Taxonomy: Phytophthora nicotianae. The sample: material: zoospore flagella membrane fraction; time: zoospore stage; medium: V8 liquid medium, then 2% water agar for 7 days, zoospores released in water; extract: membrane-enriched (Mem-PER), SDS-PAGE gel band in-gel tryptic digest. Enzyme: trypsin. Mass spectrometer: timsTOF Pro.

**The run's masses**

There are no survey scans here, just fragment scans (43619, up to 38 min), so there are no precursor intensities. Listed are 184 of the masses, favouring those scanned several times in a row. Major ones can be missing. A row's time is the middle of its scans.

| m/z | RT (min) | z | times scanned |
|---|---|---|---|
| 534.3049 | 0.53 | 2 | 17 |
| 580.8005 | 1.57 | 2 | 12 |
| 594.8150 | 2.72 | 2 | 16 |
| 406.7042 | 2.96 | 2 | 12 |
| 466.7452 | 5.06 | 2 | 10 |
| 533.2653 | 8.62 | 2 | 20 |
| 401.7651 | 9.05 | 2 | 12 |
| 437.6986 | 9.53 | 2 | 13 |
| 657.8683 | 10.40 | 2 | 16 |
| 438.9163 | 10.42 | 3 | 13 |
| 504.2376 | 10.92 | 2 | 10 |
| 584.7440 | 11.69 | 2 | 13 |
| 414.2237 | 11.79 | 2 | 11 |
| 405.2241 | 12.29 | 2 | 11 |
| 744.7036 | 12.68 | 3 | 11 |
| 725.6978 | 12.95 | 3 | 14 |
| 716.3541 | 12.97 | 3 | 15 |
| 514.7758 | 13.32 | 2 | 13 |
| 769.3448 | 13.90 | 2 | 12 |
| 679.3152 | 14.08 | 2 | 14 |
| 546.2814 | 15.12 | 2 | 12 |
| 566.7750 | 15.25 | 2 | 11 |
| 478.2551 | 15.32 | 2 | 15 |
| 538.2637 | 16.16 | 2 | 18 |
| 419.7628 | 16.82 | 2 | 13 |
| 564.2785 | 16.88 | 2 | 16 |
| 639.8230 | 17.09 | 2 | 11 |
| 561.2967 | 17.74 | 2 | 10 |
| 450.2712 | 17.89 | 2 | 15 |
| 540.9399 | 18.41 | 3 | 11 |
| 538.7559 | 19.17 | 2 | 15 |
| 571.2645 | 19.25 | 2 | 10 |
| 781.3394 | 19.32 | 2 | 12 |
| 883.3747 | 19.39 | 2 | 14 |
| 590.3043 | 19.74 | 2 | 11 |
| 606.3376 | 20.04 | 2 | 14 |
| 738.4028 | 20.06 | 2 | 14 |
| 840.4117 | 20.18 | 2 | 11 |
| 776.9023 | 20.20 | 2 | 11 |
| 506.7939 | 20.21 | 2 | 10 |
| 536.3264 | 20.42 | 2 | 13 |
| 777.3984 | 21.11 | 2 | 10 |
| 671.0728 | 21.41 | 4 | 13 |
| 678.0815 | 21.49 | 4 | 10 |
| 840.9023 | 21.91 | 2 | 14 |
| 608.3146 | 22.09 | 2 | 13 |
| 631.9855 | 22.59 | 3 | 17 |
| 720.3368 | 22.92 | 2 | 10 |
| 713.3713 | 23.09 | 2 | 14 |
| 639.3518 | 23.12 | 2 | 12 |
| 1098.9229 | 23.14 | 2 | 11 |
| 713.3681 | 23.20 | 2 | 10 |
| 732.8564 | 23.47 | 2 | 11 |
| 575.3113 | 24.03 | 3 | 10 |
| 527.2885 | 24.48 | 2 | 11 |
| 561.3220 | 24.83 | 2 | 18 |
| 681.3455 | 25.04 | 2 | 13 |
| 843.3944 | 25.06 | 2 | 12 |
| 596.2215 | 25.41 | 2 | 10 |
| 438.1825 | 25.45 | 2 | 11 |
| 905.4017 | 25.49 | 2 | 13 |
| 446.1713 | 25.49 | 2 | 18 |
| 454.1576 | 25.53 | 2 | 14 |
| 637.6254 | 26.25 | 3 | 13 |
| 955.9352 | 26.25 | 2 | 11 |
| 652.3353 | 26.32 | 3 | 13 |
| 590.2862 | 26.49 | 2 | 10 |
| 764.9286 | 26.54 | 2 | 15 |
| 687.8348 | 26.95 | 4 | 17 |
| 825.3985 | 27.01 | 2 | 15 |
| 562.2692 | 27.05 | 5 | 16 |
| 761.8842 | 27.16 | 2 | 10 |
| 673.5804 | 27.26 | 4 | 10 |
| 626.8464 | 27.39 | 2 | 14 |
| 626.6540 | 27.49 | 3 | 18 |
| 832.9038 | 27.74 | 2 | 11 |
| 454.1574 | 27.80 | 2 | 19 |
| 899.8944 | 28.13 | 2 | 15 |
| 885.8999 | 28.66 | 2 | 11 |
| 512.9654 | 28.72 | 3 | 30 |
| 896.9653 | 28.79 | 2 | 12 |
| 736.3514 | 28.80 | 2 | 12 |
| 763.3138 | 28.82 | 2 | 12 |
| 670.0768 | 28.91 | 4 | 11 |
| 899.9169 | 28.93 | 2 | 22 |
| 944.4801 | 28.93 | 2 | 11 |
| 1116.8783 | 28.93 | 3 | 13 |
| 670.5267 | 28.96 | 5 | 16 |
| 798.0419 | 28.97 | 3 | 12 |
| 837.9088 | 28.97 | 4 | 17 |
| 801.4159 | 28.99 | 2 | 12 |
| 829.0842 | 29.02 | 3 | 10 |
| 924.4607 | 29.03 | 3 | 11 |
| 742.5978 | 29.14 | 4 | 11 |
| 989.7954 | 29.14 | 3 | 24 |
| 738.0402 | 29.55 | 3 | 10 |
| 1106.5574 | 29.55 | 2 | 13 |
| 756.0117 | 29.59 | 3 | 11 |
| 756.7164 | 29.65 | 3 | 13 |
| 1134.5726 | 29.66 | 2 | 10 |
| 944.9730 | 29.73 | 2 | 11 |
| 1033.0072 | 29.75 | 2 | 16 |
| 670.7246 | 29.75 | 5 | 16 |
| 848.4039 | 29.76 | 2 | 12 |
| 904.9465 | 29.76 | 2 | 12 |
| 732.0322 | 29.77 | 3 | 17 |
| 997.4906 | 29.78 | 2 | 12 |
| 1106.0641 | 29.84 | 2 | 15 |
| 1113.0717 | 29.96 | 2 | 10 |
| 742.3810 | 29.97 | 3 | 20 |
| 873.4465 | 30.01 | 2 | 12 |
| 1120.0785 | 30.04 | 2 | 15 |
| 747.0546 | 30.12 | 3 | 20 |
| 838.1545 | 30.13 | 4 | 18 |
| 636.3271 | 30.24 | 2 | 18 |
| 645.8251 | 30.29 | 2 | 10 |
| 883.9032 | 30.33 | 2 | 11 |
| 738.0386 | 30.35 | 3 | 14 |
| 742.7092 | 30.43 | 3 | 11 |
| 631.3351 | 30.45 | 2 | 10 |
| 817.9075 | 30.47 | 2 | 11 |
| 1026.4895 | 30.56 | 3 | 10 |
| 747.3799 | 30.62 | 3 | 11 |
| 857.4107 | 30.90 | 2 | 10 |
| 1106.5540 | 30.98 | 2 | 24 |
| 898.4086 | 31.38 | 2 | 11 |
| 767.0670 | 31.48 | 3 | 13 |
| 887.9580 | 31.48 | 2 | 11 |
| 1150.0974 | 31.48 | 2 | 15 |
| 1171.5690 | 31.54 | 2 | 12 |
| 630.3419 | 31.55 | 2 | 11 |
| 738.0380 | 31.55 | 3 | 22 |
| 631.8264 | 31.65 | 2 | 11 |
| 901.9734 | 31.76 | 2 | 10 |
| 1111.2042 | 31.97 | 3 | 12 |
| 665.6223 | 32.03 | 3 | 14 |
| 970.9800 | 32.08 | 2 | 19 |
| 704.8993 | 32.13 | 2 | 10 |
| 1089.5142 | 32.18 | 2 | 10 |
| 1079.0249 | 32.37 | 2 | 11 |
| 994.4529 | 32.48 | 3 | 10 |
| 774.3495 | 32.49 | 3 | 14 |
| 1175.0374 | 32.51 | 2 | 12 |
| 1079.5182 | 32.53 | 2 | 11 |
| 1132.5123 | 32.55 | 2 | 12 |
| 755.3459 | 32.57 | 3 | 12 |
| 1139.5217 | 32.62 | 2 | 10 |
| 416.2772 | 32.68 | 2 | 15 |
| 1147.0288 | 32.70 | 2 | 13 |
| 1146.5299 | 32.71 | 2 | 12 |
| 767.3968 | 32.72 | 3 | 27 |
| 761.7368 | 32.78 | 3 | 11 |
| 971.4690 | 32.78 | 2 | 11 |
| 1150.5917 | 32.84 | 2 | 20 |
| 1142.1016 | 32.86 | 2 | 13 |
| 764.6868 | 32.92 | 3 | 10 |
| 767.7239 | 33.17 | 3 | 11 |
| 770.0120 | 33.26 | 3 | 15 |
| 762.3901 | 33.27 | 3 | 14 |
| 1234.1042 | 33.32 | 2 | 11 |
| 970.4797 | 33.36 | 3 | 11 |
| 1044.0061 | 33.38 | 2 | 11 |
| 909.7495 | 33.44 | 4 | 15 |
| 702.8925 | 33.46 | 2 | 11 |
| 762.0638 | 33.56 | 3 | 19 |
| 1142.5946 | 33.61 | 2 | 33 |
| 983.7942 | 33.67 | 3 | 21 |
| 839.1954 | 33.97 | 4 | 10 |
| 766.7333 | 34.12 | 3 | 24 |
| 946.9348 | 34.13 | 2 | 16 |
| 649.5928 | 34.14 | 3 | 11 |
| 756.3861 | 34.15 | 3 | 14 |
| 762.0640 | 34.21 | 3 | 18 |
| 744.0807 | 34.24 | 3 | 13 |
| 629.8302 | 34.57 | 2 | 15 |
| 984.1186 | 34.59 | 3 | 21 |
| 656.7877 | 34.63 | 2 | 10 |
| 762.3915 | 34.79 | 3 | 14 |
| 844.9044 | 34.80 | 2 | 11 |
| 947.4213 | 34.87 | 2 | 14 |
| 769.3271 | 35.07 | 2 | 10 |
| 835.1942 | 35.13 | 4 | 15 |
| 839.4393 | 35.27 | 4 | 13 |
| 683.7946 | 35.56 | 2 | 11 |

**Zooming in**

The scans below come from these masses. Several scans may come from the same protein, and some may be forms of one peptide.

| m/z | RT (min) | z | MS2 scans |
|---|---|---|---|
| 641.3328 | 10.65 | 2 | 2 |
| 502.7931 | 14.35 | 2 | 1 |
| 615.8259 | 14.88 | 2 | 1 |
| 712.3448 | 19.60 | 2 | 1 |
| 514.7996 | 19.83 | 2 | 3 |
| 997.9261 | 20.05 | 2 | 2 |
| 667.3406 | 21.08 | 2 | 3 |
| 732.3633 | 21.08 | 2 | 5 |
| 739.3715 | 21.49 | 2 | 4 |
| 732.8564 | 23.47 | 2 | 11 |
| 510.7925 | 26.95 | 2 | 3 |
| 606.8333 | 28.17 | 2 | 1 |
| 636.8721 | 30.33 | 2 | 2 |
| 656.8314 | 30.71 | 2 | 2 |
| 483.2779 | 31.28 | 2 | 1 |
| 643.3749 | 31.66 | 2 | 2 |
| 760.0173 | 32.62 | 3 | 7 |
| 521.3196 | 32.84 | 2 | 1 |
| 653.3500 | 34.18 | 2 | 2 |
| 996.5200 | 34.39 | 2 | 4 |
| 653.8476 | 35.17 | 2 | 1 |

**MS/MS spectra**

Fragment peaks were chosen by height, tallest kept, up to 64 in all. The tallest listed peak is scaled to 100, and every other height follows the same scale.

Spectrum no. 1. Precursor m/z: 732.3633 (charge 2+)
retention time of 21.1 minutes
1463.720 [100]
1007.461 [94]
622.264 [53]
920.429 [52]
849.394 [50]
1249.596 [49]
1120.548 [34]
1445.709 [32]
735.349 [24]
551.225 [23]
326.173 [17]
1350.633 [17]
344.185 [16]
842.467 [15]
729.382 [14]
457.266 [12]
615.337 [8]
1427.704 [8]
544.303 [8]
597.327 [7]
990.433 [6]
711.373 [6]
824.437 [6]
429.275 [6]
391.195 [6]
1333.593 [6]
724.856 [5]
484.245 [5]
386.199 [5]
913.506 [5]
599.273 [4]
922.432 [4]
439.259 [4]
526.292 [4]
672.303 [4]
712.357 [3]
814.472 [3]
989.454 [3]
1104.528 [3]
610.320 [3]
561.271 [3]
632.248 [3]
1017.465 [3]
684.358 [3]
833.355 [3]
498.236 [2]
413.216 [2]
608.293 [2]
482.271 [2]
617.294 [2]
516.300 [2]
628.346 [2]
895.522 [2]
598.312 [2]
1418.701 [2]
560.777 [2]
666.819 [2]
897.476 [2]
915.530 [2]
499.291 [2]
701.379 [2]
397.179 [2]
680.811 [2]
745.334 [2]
Identified fragments: 1463.720 prec | 1007.461 y9 | 622.264 y5 | 920.429 y8 | 849.394 y7 | 1249.596 y11 | 1120.548 y10 | 735.349 y6 | 551.225 y4 | 326.173 b3-H2O | 1350.633 y12 | 344.185 b3 | 842.467 b8 | 729.382 b7 | 457.266 b4 | 615.337 b6 | 544.303 b5 | 597.327 b6-H2O | 990.433 y9-NH3 | 711.373 b7-H2O | 429.275 a4 | 391.195 y3 | 913.506 b9 | 439.259 b4-H2O | 526.292 b5-H2O | 712.357 b7-NH3 | 814.472 a8 | 989.454 y9-H2O | 560.777 y10^2 | 666.819 y12-H2O^2
Assignment: LTELSANIAC[Carbamidomethyl]SER
Est. probability: 99%

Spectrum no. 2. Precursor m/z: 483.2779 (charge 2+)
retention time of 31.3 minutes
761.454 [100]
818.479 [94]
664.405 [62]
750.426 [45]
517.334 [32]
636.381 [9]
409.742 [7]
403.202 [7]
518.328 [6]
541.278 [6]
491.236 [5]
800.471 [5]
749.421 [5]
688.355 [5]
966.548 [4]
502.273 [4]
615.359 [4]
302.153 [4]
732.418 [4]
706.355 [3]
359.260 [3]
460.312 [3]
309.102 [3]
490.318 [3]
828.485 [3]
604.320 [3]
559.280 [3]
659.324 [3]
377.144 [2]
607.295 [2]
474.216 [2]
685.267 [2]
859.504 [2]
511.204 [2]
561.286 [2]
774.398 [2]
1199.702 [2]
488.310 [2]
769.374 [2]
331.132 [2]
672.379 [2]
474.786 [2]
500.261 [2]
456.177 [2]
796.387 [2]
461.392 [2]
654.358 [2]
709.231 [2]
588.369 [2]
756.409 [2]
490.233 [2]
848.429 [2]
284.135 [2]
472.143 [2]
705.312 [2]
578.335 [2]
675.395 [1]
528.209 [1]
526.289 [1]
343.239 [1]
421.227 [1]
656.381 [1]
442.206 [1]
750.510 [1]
Identified fragments: 761.454 y7 | 818.479 y8 | 664.405 y6 | 517.334 y5 | 409.742 y8^2 | 800.471 y8-H2O | 688.355 b7-H2O | 302.153 b3 | 706.355 b7 | 359.260 y3 | 460.312 y4 | 607.295 b6 | 284.135 b3-H2O
Assignment: FGPFGTVLK
Est. probability: 99%

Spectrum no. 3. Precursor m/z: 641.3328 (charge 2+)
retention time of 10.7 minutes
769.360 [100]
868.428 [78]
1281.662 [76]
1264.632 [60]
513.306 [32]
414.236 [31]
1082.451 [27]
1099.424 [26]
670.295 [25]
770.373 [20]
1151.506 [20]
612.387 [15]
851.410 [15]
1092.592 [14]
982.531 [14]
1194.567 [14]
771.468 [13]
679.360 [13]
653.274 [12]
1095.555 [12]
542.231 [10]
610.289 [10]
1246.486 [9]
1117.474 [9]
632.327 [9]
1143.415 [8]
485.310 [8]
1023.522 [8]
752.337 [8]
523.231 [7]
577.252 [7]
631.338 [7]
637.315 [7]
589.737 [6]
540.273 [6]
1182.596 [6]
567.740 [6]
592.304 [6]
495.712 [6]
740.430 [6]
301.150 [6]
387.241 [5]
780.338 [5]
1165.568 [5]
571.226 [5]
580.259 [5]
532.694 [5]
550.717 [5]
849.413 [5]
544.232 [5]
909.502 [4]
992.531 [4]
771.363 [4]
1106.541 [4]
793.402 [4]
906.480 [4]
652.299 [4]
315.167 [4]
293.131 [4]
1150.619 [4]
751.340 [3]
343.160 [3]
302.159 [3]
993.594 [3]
Identified fragments: 769.360 y7 | 868.428 y8 | 1281.662 prec | 513.306 b5 | 414.236 b4 | 670.295 y6 | 851.410 y8-NH3 | 1092.592 b10 | 653.274 y6-NH3 | 1095.555 y10 | 542.231 y5 | 632.327 prec-H2O^2 | 485.310 a5 | 752.337 y7-NH3 | 1182.596 y11 | 740.430 b7 | 301.150 b3 | 1165.568 y11-NH3 | 315.167 internal SNL | 751.340 y7-H2O
Assignment: VSNLVVQHNTGN
Est. probability: 99%

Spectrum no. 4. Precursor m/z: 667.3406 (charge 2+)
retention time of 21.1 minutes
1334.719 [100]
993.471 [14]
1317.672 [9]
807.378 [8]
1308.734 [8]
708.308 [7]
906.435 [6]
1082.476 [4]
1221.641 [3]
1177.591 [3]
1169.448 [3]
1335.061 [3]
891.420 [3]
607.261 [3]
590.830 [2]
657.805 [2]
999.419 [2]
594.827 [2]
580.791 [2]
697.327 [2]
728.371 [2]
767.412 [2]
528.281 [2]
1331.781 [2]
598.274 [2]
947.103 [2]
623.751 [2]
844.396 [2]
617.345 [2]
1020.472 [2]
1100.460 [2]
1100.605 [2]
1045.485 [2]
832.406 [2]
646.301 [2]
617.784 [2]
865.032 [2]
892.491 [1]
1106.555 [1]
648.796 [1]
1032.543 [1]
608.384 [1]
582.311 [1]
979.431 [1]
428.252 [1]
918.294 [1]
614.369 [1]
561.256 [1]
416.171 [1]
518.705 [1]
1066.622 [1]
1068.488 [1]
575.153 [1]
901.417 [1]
Identified fragments: 993.471 y9 | 807.378 y7 | 708.308 y6 | 906.435 y8 | 1177.591 y11 | 607.261 y5 | 580.791 y11-NH3^2 | 1106.555 y10 | 608.384 b7-H2O | 428.252 b5
Assignment: VGALSVVTDSKEE
Est. probability: 90%

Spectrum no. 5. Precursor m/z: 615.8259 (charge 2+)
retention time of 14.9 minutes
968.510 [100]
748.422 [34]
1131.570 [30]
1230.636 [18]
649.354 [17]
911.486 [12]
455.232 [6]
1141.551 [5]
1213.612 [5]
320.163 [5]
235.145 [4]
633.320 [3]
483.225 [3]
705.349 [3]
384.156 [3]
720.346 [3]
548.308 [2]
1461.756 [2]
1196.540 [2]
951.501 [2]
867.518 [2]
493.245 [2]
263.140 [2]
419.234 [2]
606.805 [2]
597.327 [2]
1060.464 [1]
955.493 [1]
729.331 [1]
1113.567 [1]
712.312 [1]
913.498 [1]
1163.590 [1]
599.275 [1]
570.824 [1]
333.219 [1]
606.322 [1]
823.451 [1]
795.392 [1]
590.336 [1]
Identified fragments: 968.510 y9 | 748.422 y7 | 1131.570 y10 | 1230.636 prec | 649.354 y6 | 911.486 y8 | 455.232 a4 | 320.163 b3 | 235.145 a2 | 483.225 b4 | 384.156 internal YGY | 548.308 y5 | 263.140 b2 | 1113.567 y10-H2O
Assignment: VYGYVTNTSVK
Est. probability: 99%

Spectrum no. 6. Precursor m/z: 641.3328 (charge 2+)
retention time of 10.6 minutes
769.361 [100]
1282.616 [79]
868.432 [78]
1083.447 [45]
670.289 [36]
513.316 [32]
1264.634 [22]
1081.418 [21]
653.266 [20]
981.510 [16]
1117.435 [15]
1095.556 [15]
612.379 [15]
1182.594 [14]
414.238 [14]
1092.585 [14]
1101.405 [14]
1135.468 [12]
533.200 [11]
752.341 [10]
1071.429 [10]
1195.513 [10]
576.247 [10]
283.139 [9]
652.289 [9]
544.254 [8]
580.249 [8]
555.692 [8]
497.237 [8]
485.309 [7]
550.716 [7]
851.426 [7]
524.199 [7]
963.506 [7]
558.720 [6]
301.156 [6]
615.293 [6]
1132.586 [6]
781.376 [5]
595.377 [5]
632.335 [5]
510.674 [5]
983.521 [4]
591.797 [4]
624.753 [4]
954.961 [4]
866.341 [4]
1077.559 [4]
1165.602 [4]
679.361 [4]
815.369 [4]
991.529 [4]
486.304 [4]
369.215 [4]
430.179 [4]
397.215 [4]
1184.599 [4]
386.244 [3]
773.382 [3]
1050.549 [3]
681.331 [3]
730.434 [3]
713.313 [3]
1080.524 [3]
The same precursor as scan 3 and at about the same time. Shared peaks include scan 3's b3, b4, b10, y6, y7, y8, y10 and y11.
Identified fragments: 769.361 y7 | 868.432 y8 | 670.289 y6 | 653.266 y6-NH3 | 981.510 y9 | 1095.556 y10 | 612.379 b6 | 1182.594 y11 | 414.238 b4 | 1092.585 b10 | 752.341 y7-NH3 | 283.139 b3-H2O | 652.289 y6-H2O | 963.506 y9-H2O | 301.156 b3 | 1132.586 b11-NH3 | 632.335 prec-H2O^2 | 591.797 y11^2 | 1077.559 y10-H2O | 991.529 b9 | 397.215 b4-NH3 | 386.244 a4
Assignment: VSNLVVQHNTGN
Est. probability: 99%

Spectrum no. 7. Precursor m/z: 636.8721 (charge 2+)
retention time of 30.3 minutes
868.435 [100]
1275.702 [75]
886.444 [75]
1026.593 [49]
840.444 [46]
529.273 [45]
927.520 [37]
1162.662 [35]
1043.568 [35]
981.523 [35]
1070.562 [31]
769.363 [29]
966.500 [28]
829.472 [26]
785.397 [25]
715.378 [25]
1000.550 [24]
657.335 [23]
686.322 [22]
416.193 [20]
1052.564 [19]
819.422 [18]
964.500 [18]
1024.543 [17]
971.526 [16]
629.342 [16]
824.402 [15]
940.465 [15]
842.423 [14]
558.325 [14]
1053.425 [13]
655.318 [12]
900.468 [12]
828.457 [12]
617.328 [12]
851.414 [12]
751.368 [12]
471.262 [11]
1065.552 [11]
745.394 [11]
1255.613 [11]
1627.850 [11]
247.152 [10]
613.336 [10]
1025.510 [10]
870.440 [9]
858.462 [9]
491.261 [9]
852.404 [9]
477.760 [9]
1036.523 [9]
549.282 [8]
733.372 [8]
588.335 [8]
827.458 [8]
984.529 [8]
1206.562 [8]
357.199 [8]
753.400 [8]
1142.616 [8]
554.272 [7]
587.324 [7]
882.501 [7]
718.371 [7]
Identified fragments: 1026.593 y9 | 927.520 y8 | 981.523 b9-H2O | 715.378 y6 | 828.457 y7 | 587.324 y5
Assignment: FVVVLQDTPVR
Est. probability: 85%

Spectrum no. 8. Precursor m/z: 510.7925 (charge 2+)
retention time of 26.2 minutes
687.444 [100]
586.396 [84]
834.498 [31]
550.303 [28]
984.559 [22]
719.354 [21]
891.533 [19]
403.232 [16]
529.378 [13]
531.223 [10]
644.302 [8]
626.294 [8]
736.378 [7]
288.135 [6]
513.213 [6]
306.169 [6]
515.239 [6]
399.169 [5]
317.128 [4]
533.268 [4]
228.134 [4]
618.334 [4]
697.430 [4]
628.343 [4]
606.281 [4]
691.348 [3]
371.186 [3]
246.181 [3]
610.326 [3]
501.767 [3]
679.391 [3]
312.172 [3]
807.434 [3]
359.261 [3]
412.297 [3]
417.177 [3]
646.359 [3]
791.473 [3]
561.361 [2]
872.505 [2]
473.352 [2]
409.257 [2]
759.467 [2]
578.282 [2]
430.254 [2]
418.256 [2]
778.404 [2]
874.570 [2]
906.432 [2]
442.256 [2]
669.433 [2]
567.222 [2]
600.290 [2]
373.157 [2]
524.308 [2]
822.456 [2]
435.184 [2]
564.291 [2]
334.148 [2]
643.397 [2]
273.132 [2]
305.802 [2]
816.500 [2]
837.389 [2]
Identified fragments: 687.444 y7 | 586.396 y6 | 834.498 y8 | 891.533 y9 | 529.378 y5 | 531.223 b6-H2O | 644.302 b7-H2O | 228.134 internal GGL | 246.181 y2 | 359.261 y3 | 417.177 b4-H2O | 669.433 y7-H2O | 435.184 b4 | 816.500 y8-H2O
Assignment: EGFTGGLIVK
Est. probability: 99%

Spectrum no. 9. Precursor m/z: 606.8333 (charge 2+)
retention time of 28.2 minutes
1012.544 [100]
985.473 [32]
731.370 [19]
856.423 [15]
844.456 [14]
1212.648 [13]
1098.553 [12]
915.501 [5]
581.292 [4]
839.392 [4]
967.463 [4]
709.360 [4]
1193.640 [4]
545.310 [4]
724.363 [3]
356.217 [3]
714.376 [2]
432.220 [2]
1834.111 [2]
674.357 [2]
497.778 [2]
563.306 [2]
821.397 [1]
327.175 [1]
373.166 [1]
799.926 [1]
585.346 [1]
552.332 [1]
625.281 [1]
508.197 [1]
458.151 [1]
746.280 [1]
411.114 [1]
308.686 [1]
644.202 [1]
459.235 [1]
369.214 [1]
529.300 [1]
Identified fragments: 1012.544 y9 | 731.370 y6 | 844.456 y7 | 915.501 y8 | 545.310 y4 | 432.220 y3 | 674.357 y5 | 497.778 y9-H2O^2 | 369.214 b4
Assignment: SIPALGELEQR
Est. probability: 99%

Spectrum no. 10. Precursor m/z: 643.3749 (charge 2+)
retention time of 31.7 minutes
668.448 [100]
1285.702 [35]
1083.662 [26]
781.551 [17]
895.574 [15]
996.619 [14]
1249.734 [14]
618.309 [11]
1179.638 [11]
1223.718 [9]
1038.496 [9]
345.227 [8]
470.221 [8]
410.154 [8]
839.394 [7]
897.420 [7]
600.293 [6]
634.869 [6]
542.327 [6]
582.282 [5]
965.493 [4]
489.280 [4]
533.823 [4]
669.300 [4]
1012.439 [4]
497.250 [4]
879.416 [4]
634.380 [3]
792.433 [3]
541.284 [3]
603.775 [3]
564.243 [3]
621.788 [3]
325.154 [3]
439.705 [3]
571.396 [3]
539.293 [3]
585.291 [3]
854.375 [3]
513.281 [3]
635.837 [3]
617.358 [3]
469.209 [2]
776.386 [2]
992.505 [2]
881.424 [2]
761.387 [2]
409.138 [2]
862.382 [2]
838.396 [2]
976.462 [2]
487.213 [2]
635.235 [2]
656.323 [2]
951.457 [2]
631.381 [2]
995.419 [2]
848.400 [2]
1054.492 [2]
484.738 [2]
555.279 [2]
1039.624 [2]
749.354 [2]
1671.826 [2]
Identified fragments: 668.448 y6 | 1083.662 y10 | 895.574 y8 | 996.619 y9 | 618.309 b6 | 345.227 y3 | 600.293 b6-H2O | 634.869 prec-NH3^2 | 542.327 y10^2 | 533.823 y10-NH3^2 | 634.380 prec-H2O^2 | 571.396 y5 | 487.213 b5-H2O
Assignment: TTSTNLPLIGLR
Est. probability: 99%

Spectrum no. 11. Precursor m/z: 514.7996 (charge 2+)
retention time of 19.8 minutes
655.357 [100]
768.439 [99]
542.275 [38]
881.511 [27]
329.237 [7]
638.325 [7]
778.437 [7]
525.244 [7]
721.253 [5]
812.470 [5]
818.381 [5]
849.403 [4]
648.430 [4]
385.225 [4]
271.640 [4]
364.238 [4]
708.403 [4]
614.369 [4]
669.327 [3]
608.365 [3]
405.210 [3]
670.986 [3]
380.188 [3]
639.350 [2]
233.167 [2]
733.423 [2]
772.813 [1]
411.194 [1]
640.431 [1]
Identified fragments: 655.357 y5 | 768.439 y6 | 542.275 y4 | 881.511 y7 | 638.325 y5-NH3 | 525.244 y4-NH3 | 271.640 y4^2 | 364.238 internal LLH | 405.210 y3 | 233.167 a2
Assignment: FLLLHETR
Est. probability: 99%

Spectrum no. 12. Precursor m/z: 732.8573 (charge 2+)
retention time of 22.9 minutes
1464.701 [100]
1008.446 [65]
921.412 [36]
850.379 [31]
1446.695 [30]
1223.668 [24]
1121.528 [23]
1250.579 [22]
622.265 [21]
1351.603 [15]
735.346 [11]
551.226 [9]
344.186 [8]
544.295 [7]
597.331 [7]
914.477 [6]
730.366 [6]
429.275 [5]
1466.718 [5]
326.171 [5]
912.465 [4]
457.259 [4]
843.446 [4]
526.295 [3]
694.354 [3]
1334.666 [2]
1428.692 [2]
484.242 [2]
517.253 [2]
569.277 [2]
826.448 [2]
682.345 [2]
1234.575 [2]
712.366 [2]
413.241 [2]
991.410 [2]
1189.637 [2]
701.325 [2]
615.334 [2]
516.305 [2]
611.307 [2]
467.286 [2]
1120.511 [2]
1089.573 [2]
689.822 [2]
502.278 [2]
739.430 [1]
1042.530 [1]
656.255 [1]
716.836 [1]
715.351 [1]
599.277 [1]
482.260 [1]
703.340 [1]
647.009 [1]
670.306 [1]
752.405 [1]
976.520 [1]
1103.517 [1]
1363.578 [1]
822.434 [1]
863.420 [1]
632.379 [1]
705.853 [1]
Compared with scan 1, this peptide measures about 0.99 Da heavier. Shared peaks include scan 1's b3, b4, b5, b6, y4, y5 and y6. Moved by the same mass: scan 1's b7 to 730.366, b8 to 843.446, b9 to 914.477, y7 to 850.379, y8 to 921.412.
Identified fragments: 1464.701 prec | 1008.446 y9 | 921.412 y8 | 850.379 y7 | 1121.528 y10 | 1250.579 y11 | 622.265 y5 | 1351.603 y12 | 735.346 y6 | 551.226 y4 | 344.186 b3 | 544.295 b5 | 597.331 b6-H2O | 914.477 b9 | 730.366 b7 | 429.275 a4 | 326.171 b3-H2O | 457.259 b4 | 843.446 b8 | 526.295 b5-H2O | 991.410 y9-NH3 | 615.334 b6 | 516.305 a5 | 1103.517 y10-H2O
Assignment: LTELSAN[Deamidated]IAC[Carbamidomethyl]SER
Est. probability: 99%

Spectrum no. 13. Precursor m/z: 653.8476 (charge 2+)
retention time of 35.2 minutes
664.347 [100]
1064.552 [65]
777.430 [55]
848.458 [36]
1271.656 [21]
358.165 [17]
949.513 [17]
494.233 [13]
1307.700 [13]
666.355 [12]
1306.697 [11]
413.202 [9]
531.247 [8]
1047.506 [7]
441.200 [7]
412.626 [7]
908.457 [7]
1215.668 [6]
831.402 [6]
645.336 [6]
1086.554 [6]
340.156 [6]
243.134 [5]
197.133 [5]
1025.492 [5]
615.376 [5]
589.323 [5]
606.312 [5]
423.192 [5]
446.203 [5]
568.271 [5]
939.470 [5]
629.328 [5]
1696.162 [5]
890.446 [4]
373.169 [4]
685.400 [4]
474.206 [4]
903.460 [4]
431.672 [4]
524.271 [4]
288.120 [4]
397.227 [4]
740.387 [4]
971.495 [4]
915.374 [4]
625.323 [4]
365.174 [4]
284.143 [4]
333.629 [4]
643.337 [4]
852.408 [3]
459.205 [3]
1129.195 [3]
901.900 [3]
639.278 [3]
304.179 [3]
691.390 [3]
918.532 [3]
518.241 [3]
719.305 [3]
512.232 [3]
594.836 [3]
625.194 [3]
Identified fragments: 664.347 y5 | 1064.552 y9 | 777.430 y6 | 848.458 y7 | 358.165 b3 | 949.513 y8 | 1047.506 y9-NH3 | 441.200 b4-H2O | 908.457 b8-H2O | 645.336 prec-NH3^2 | 340.156 b3-H2O | 243.134 b2 | 589.323 y10^2 | 524.271 y9-NH3^2 | 288.120 internal N[Deamidated]TA | 397.227 internal LPW | 740.387 b7 | 625.323 b6-H2O | 643.337 b6 | 459.205 b4 | 518.241 internal PWFS | 512.232 b5-H2O
Assignment: EIN[Deamidated]TALPWFSK
Est. probability: 90%

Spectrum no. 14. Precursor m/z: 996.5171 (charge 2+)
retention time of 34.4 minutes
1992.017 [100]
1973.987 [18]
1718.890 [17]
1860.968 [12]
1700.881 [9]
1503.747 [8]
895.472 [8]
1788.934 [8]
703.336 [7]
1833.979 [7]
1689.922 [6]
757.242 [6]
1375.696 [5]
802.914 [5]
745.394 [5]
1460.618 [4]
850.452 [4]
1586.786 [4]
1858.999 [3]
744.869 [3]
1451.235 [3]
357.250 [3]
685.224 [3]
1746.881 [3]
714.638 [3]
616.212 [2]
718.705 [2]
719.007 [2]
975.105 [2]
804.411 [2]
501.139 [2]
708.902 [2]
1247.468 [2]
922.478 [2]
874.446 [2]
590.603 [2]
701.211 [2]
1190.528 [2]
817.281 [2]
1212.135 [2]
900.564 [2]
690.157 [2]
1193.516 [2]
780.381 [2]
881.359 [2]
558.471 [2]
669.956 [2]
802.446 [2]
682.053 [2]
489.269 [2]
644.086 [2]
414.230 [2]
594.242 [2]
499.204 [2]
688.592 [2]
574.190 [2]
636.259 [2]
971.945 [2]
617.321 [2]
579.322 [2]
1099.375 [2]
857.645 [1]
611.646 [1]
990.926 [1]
Identified fragments: none
Assignment: no reliable match

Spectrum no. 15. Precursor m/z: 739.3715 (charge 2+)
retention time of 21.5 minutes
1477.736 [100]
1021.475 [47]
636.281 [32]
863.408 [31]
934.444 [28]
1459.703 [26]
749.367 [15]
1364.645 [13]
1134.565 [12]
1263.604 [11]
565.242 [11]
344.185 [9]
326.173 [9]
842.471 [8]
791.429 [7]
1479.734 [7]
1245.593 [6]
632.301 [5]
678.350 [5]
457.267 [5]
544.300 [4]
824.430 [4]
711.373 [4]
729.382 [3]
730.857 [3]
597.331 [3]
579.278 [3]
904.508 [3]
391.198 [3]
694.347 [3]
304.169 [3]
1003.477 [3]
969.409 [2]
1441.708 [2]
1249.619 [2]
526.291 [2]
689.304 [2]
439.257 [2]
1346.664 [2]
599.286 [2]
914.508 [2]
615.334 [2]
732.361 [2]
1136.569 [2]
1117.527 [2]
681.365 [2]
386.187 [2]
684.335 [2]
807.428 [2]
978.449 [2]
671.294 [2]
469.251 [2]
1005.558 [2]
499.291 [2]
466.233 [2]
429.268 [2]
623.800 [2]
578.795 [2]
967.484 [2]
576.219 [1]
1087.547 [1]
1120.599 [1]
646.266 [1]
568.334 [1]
Against scan 1, this peptide measures about 14.02 Da heavier. Recurring here: that scan's b3, b4, b5, b6, b7, b8 and y3. Moved by the same mass: scan 1's y4 to 565.242, y5 to 636.281, y6 to 749.367, y7 to 863.408, y8 to 934.444.
Identified fragments: 1477.736 prec | 1021.475 y9 | 636.281 y5 | 863.408 y7 | 934.444 y8 | 749.367 y6 | 1364.645 y12 | 1134.565 y10 | 1263.604 y11 | 565.242 y4 | 344.185 b3 | 326.173 b3-H2O | 842.471 b8 | 1245.593 y11-H2O | 632.301 y11^2 | 457.267 b4 | 544.300 b5 | 711.373 b7-H2O | 729.382 b7 | 730.857 prec-NH3^2 | 597.331 b6-H2O | 391.198 y3 | 1003.477 y9-H2O | 526.291 b5-H2O | 439.257 b4-H2O | 615.334 b6 | 1117.527 y10-NH3 | 623.800 y11-NH3^2 | 1087.547 b10
Assignment: LTELSANIAC[Propionamide]SER
Est. probability: 90%

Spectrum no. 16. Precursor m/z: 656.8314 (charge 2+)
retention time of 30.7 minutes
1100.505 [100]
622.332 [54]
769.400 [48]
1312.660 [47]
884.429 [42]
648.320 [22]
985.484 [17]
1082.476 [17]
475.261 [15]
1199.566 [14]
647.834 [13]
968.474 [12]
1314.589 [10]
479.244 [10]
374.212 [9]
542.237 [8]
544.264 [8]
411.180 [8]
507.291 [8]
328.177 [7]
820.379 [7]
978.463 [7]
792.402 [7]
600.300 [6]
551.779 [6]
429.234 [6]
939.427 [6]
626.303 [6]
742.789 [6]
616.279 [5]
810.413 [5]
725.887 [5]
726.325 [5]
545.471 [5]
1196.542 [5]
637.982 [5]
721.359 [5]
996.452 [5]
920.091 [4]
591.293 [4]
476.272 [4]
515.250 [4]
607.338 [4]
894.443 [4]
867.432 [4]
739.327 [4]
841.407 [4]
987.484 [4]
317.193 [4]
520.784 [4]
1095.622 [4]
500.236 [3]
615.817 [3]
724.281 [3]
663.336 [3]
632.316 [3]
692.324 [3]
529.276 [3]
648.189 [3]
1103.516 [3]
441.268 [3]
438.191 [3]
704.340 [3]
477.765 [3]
Identified fragments: 1100.505 y10 | 622.332 y6 | 769.400 y7 | 1312.660 prec | 884.429 y8 | 648.320 prec-NH3^2 | 985.484 y9 | 1082.476 y10-H2O | 475.261 y5 | 1199.566 y11 | 647.834 prec-H2O^2 | 968.474 a9 | 374.212 y4 | 542.237 y10-NH3^2 | 544.264 b5 | 820.379 b7-H2O | 978.463 b9-H2O | 600.300 y11^2 | 429.234 b4 | 996.452 b9 | 591.293 y11-H2O^2 | 317.193 y3
Assignment: LVDTDFFTGAAR
Est. probability: 99%

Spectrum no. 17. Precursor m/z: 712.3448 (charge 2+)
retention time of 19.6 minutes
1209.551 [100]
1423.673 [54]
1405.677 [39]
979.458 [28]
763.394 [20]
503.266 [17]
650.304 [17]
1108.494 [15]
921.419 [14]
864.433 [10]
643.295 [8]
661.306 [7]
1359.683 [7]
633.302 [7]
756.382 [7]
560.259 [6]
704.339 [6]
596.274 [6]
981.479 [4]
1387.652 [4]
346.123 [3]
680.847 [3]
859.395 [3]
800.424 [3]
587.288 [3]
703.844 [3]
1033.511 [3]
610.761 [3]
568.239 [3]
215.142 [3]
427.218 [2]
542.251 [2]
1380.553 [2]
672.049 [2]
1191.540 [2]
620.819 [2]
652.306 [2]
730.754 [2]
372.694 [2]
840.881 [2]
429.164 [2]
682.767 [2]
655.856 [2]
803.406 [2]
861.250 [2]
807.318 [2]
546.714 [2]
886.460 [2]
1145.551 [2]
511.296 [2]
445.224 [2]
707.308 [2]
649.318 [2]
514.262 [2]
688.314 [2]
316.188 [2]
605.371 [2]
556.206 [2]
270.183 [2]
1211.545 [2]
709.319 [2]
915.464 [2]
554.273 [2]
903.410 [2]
Identified fragments: 1209.551 y10 | 979.458 y8 | 763.394 y6 | 503.266 y4 | 650.304 y5 | 1108.494 y9 | 921.419 b8 | 864.433 y7 | 643.295 b6-H2O | 661.306 b6 | 756.382 b7-H2O | 560.259 b5 | 596.274 y10-H2O^2 | 346.123 internal TED | 703.844 prec-NH3^2 | 215.142 b2 | 427.218 b4-H2O | 542.251 b5-H2O | 1191.540 y10-H2O | 1145.551 y10-CH4SO | 445.224 b4 | 316.188 b3 | 915.464 y8-CH4SO | 903.410 b8-H2O
Assignment: TITEDTIM[Oxidation]PC[Carbamidomethyl]VK
Est. probability: 99%

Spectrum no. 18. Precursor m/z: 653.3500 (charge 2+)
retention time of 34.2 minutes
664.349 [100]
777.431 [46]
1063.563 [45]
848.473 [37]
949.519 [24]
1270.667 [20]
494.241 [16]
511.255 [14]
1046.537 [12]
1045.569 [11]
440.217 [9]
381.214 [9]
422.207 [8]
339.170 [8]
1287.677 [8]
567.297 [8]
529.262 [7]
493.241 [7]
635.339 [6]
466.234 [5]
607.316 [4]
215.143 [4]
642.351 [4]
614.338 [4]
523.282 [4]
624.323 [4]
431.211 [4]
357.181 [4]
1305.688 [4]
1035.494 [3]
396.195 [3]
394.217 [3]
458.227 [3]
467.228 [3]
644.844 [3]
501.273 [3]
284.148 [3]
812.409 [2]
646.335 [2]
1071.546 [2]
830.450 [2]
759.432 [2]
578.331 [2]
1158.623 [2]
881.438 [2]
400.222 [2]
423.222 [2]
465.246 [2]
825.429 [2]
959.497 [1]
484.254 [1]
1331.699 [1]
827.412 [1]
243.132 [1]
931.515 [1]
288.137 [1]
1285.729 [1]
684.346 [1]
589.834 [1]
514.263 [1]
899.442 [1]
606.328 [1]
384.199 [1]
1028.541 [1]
Against scan 13, the neutral mass is about 1.00 Da lighter. The peaks in common include that scan's b2, y5, y6, y7 and y8. Moved by the same mass: scan 13's b6 to 642.351, y9 to 1063.563.
Identified fragments: 664.349 y5 | 777.431 y6 | 1063.563 y9 | 848.473 y7 | 949.519 y8 | 511.255 b5-H2O | 1046.537 y9-NH3 | 1045.569 y9-H2O | 440.217 b4-H2O | 381.214 y3 | 339.170 b3-H2O | 567.297 y4 | 529.262 b5 | 215.143 a2 | 642.351 b6 | 523.282 y9-H2O^2 | 431.211 internal PWF | 357.181 b3 | 1305.688 prec | 458.227 b4 | 644.844 prec-NH3^2 | 501.273 a5 | 646.335 y5-H2O | 830.450 y7-H2O | 759.432 y6-H2O | 1158.623 y10-H2O | 400.222 internal INTA | 243.132 b2 | 931.515 y8-H2O
Assignment: EINTALPWFSK
Est. probability: 99%

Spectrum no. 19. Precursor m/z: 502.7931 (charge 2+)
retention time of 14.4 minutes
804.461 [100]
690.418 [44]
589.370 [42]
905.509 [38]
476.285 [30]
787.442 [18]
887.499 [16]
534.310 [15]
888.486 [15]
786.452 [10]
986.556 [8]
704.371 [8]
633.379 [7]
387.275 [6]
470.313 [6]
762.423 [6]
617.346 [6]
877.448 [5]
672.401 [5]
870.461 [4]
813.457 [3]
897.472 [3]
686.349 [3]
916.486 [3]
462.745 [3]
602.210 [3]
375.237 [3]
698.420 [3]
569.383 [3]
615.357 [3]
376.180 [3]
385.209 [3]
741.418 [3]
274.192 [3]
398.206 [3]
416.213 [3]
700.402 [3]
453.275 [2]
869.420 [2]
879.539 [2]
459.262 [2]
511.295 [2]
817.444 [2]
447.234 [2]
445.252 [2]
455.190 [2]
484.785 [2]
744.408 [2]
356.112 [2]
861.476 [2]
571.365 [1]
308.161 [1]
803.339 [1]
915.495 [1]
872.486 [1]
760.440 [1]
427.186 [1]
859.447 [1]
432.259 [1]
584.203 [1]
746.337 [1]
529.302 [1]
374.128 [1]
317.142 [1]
Identified fragments: 804.461 y7 | 690.418 y6 | 589.370 y5 | 905.509 y8 | 476.285 y4 | 787.442 y7-NH3 | 887.499 y8-H2O | 888.486 y8-NH3 | 786.452 y7-H2O | 672.401 y6-H2O | 375.237 y3 | 398.206 b4-H2O | 416.213 b4 | 459.262 y4-NH3 | 511.295 b5-H2O | 571.365 y5-H2O | 529.302 b5
Assignment: VTNTLTLSR
Est. probability: 99%
Further peaks fit a co-eluting peptide: EDEVM[Oxidation]IVR [z=2] - 387.275 y3 | 534.310 y4 | 633.379 y5 | 762.423 y6 | 877.448 y7

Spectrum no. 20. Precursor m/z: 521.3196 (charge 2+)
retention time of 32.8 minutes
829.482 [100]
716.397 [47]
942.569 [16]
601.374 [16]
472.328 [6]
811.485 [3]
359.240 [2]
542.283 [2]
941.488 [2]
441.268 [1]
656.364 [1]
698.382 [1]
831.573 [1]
Identified fragments: 829.482 y7 | 716.397 y6 | 942.569 y8 | 601.374 y5 | 472.328 y4 | 811.485 y7-H2O | 359.240 y3 | 441.268 b4 | 698.382 y6-H2O
Assignment: VLLDELALR
Est. probability: 99%

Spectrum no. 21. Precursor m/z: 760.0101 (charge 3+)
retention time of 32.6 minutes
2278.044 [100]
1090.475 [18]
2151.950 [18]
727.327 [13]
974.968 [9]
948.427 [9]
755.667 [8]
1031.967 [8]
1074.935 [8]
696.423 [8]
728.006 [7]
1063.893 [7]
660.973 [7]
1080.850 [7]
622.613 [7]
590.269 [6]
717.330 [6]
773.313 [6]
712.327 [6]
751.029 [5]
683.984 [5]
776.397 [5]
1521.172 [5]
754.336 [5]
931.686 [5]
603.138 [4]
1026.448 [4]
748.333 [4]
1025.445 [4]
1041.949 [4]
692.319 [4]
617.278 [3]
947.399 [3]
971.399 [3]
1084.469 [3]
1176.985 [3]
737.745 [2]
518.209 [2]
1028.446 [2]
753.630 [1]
Identified fragments: none
Assignment: not identified

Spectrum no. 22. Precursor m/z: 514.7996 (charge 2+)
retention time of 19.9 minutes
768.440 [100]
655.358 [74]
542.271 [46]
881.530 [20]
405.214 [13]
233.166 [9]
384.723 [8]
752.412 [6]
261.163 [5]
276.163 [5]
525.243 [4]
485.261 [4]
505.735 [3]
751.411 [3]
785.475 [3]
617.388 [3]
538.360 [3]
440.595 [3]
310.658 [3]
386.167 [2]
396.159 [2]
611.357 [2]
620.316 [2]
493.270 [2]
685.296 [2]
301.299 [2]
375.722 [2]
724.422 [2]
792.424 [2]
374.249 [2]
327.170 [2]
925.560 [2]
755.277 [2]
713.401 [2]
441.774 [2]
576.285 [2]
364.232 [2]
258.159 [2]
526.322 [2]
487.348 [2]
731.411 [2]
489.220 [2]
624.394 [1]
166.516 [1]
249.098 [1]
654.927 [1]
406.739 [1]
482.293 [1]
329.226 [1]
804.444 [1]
Same precursor as scan 11 and at about the same time. Recurring here: that scan's y3, y4, y5, y6 and y7.
Identified fragments: 768.440 y6 | 655.358 y5 | 542.271 y4 | 881.530 y7 | 405.214 y3 | 233.166 a2 | 384.723 y6^2 | 261.163 b2 | 276.163 y2 | 525.243 y4-NH3 | 751.411 y6-NH3 | 375.722 y6-H2O^2 | 374.249 b3 | 258.159 y2-H2O | 624.394 b5
Assignment: FLLLHETR
Est. probability: 99%

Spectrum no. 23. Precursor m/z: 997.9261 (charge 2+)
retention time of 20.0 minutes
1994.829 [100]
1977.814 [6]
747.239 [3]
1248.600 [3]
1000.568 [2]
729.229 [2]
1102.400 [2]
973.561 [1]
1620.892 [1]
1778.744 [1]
Identified fragments: 1994.829 prec | 747.239 b7 | 1248.600 y10 | 729.229 b7-H2O | 1102.400 b10 | 1778.744 y15
Assignment: SEDGNDEPEEENQSFLR
Est. probability: 60%

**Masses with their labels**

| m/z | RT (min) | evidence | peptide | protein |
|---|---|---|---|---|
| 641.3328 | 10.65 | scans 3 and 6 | VSNLVVQHNTGN | Trafficking protein particle complex subunit 2-like protein (A0A0W8C8A5) |
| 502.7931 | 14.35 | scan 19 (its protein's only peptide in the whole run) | VTNTLTLSR | Ca2:Cation Antiporter (CaCA) Family (W2JHB8) (rests on one peptide) |
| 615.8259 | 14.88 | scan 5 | VYGYVTNTSVK | Trafficking protein particle complex subunit 2-like protein (A0A0W8C8A5) |
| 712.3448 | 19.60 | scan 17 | TITEDTIM[Oxidation]PC[Carbamidomethyl]VK | Uncharacterized protein (W2IZL2) |
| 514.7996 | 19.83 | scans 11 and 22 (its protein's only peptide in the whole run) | FLLLHETR | Transport protein particle 20 kDa subunit (W2KKL8) (rests on one peptide) |
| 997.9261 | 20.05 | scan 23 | SEDGNDEPEEENQSFLR (uncertain) | ER membrane protein complex subunit 10 (W2H5I7), if the peptide is right |
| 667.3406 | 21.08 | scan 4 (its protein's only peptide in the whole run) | VGALSVVTDSKEE | Aspartate aminotransferase (W2K353) (rests on one peptide) |
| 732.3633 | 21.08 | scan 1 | LTELSANIAC[Carbamidomethyl]SER | Uncharacterized protein (W2IZL2) |
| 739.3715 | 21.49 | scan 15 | LTELSANIAC[Propionamide]SER | Uncharacterized protein (W2IZL2) |
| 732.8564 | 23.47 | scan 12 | LTELSAN[Deamidated]IAC[Carbamidomethyl]SER | Uncharacterized protein (W2IZL2) |
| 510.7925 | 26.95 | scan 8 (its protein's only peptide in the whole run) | EGFTGGLIVK | Phosphotyrosine protein phosphatase I domain-containing protein (A0A0W8AXZ1) (rests on one peptide) |
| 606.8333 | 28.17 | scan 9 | SIPALGELEQR | ER membrane protein complex subunit 10 (W2H5I7) |
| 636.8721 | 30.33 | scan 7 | FVVVLQDTPVR | Trafficking protein particle complex subunit 2-like protein (A0A0W8C8A5) |
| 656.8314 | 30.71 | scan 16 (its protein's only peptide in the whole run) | LVDTDFFTGAAR | glucan endo-1,3-beta-D-glucosidase (A0A0W8CTX1) (rests on one peptide) |
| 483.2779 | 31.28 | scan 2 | FGPFGTVLK | ER membrane protein complex subunit 10 (W2H5I7) |
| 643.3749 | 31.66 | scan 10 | TTSTNLPLIGLR | Uncharacterized protein (W2IZL2) |
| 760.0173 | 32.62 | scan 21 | not assigned | - |
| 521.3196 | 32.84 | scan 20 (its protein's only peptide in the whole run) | VLLDELALR | Dynein regulatory complex subunit 2 (A0A0W8C1G1) (rests on one peptide) |
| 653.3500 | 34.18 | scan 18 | EINTALPWFSK | Uncharacterized protein (W2IZL2) |
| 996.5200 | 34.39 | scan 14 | not assigned | - |
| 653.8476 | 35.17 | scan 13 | EIN[Deamidated]TALPWFSK | Uncharacterized protein (W2IZL2) |

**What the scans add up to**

- Scans 1, 10, 12, 13, 15, 17 and 18: 4 peptides of Uncharacterized protein (L916_09083, W2IZL2). These scans cover residues 62-72, 117-128, 168-180 and 307-318 of its 416 residues.
- Scans 2 and 9: 2 peptides of ER membrane protein complex subunit 10 (L915_05794, W2H5I7). These scans cover residues 48-58 and 190-198 of its 285 residues. Scan 23 may belong here too.
- Scans 3, 5, 6 and 7: 3 peptides of Trafficking protein particle complex subunit 2-like protein (AM587_10016996, A0A0W8C8A5). These scans cover residues 1043-1064 and 1103-1114 of its 1114 residues.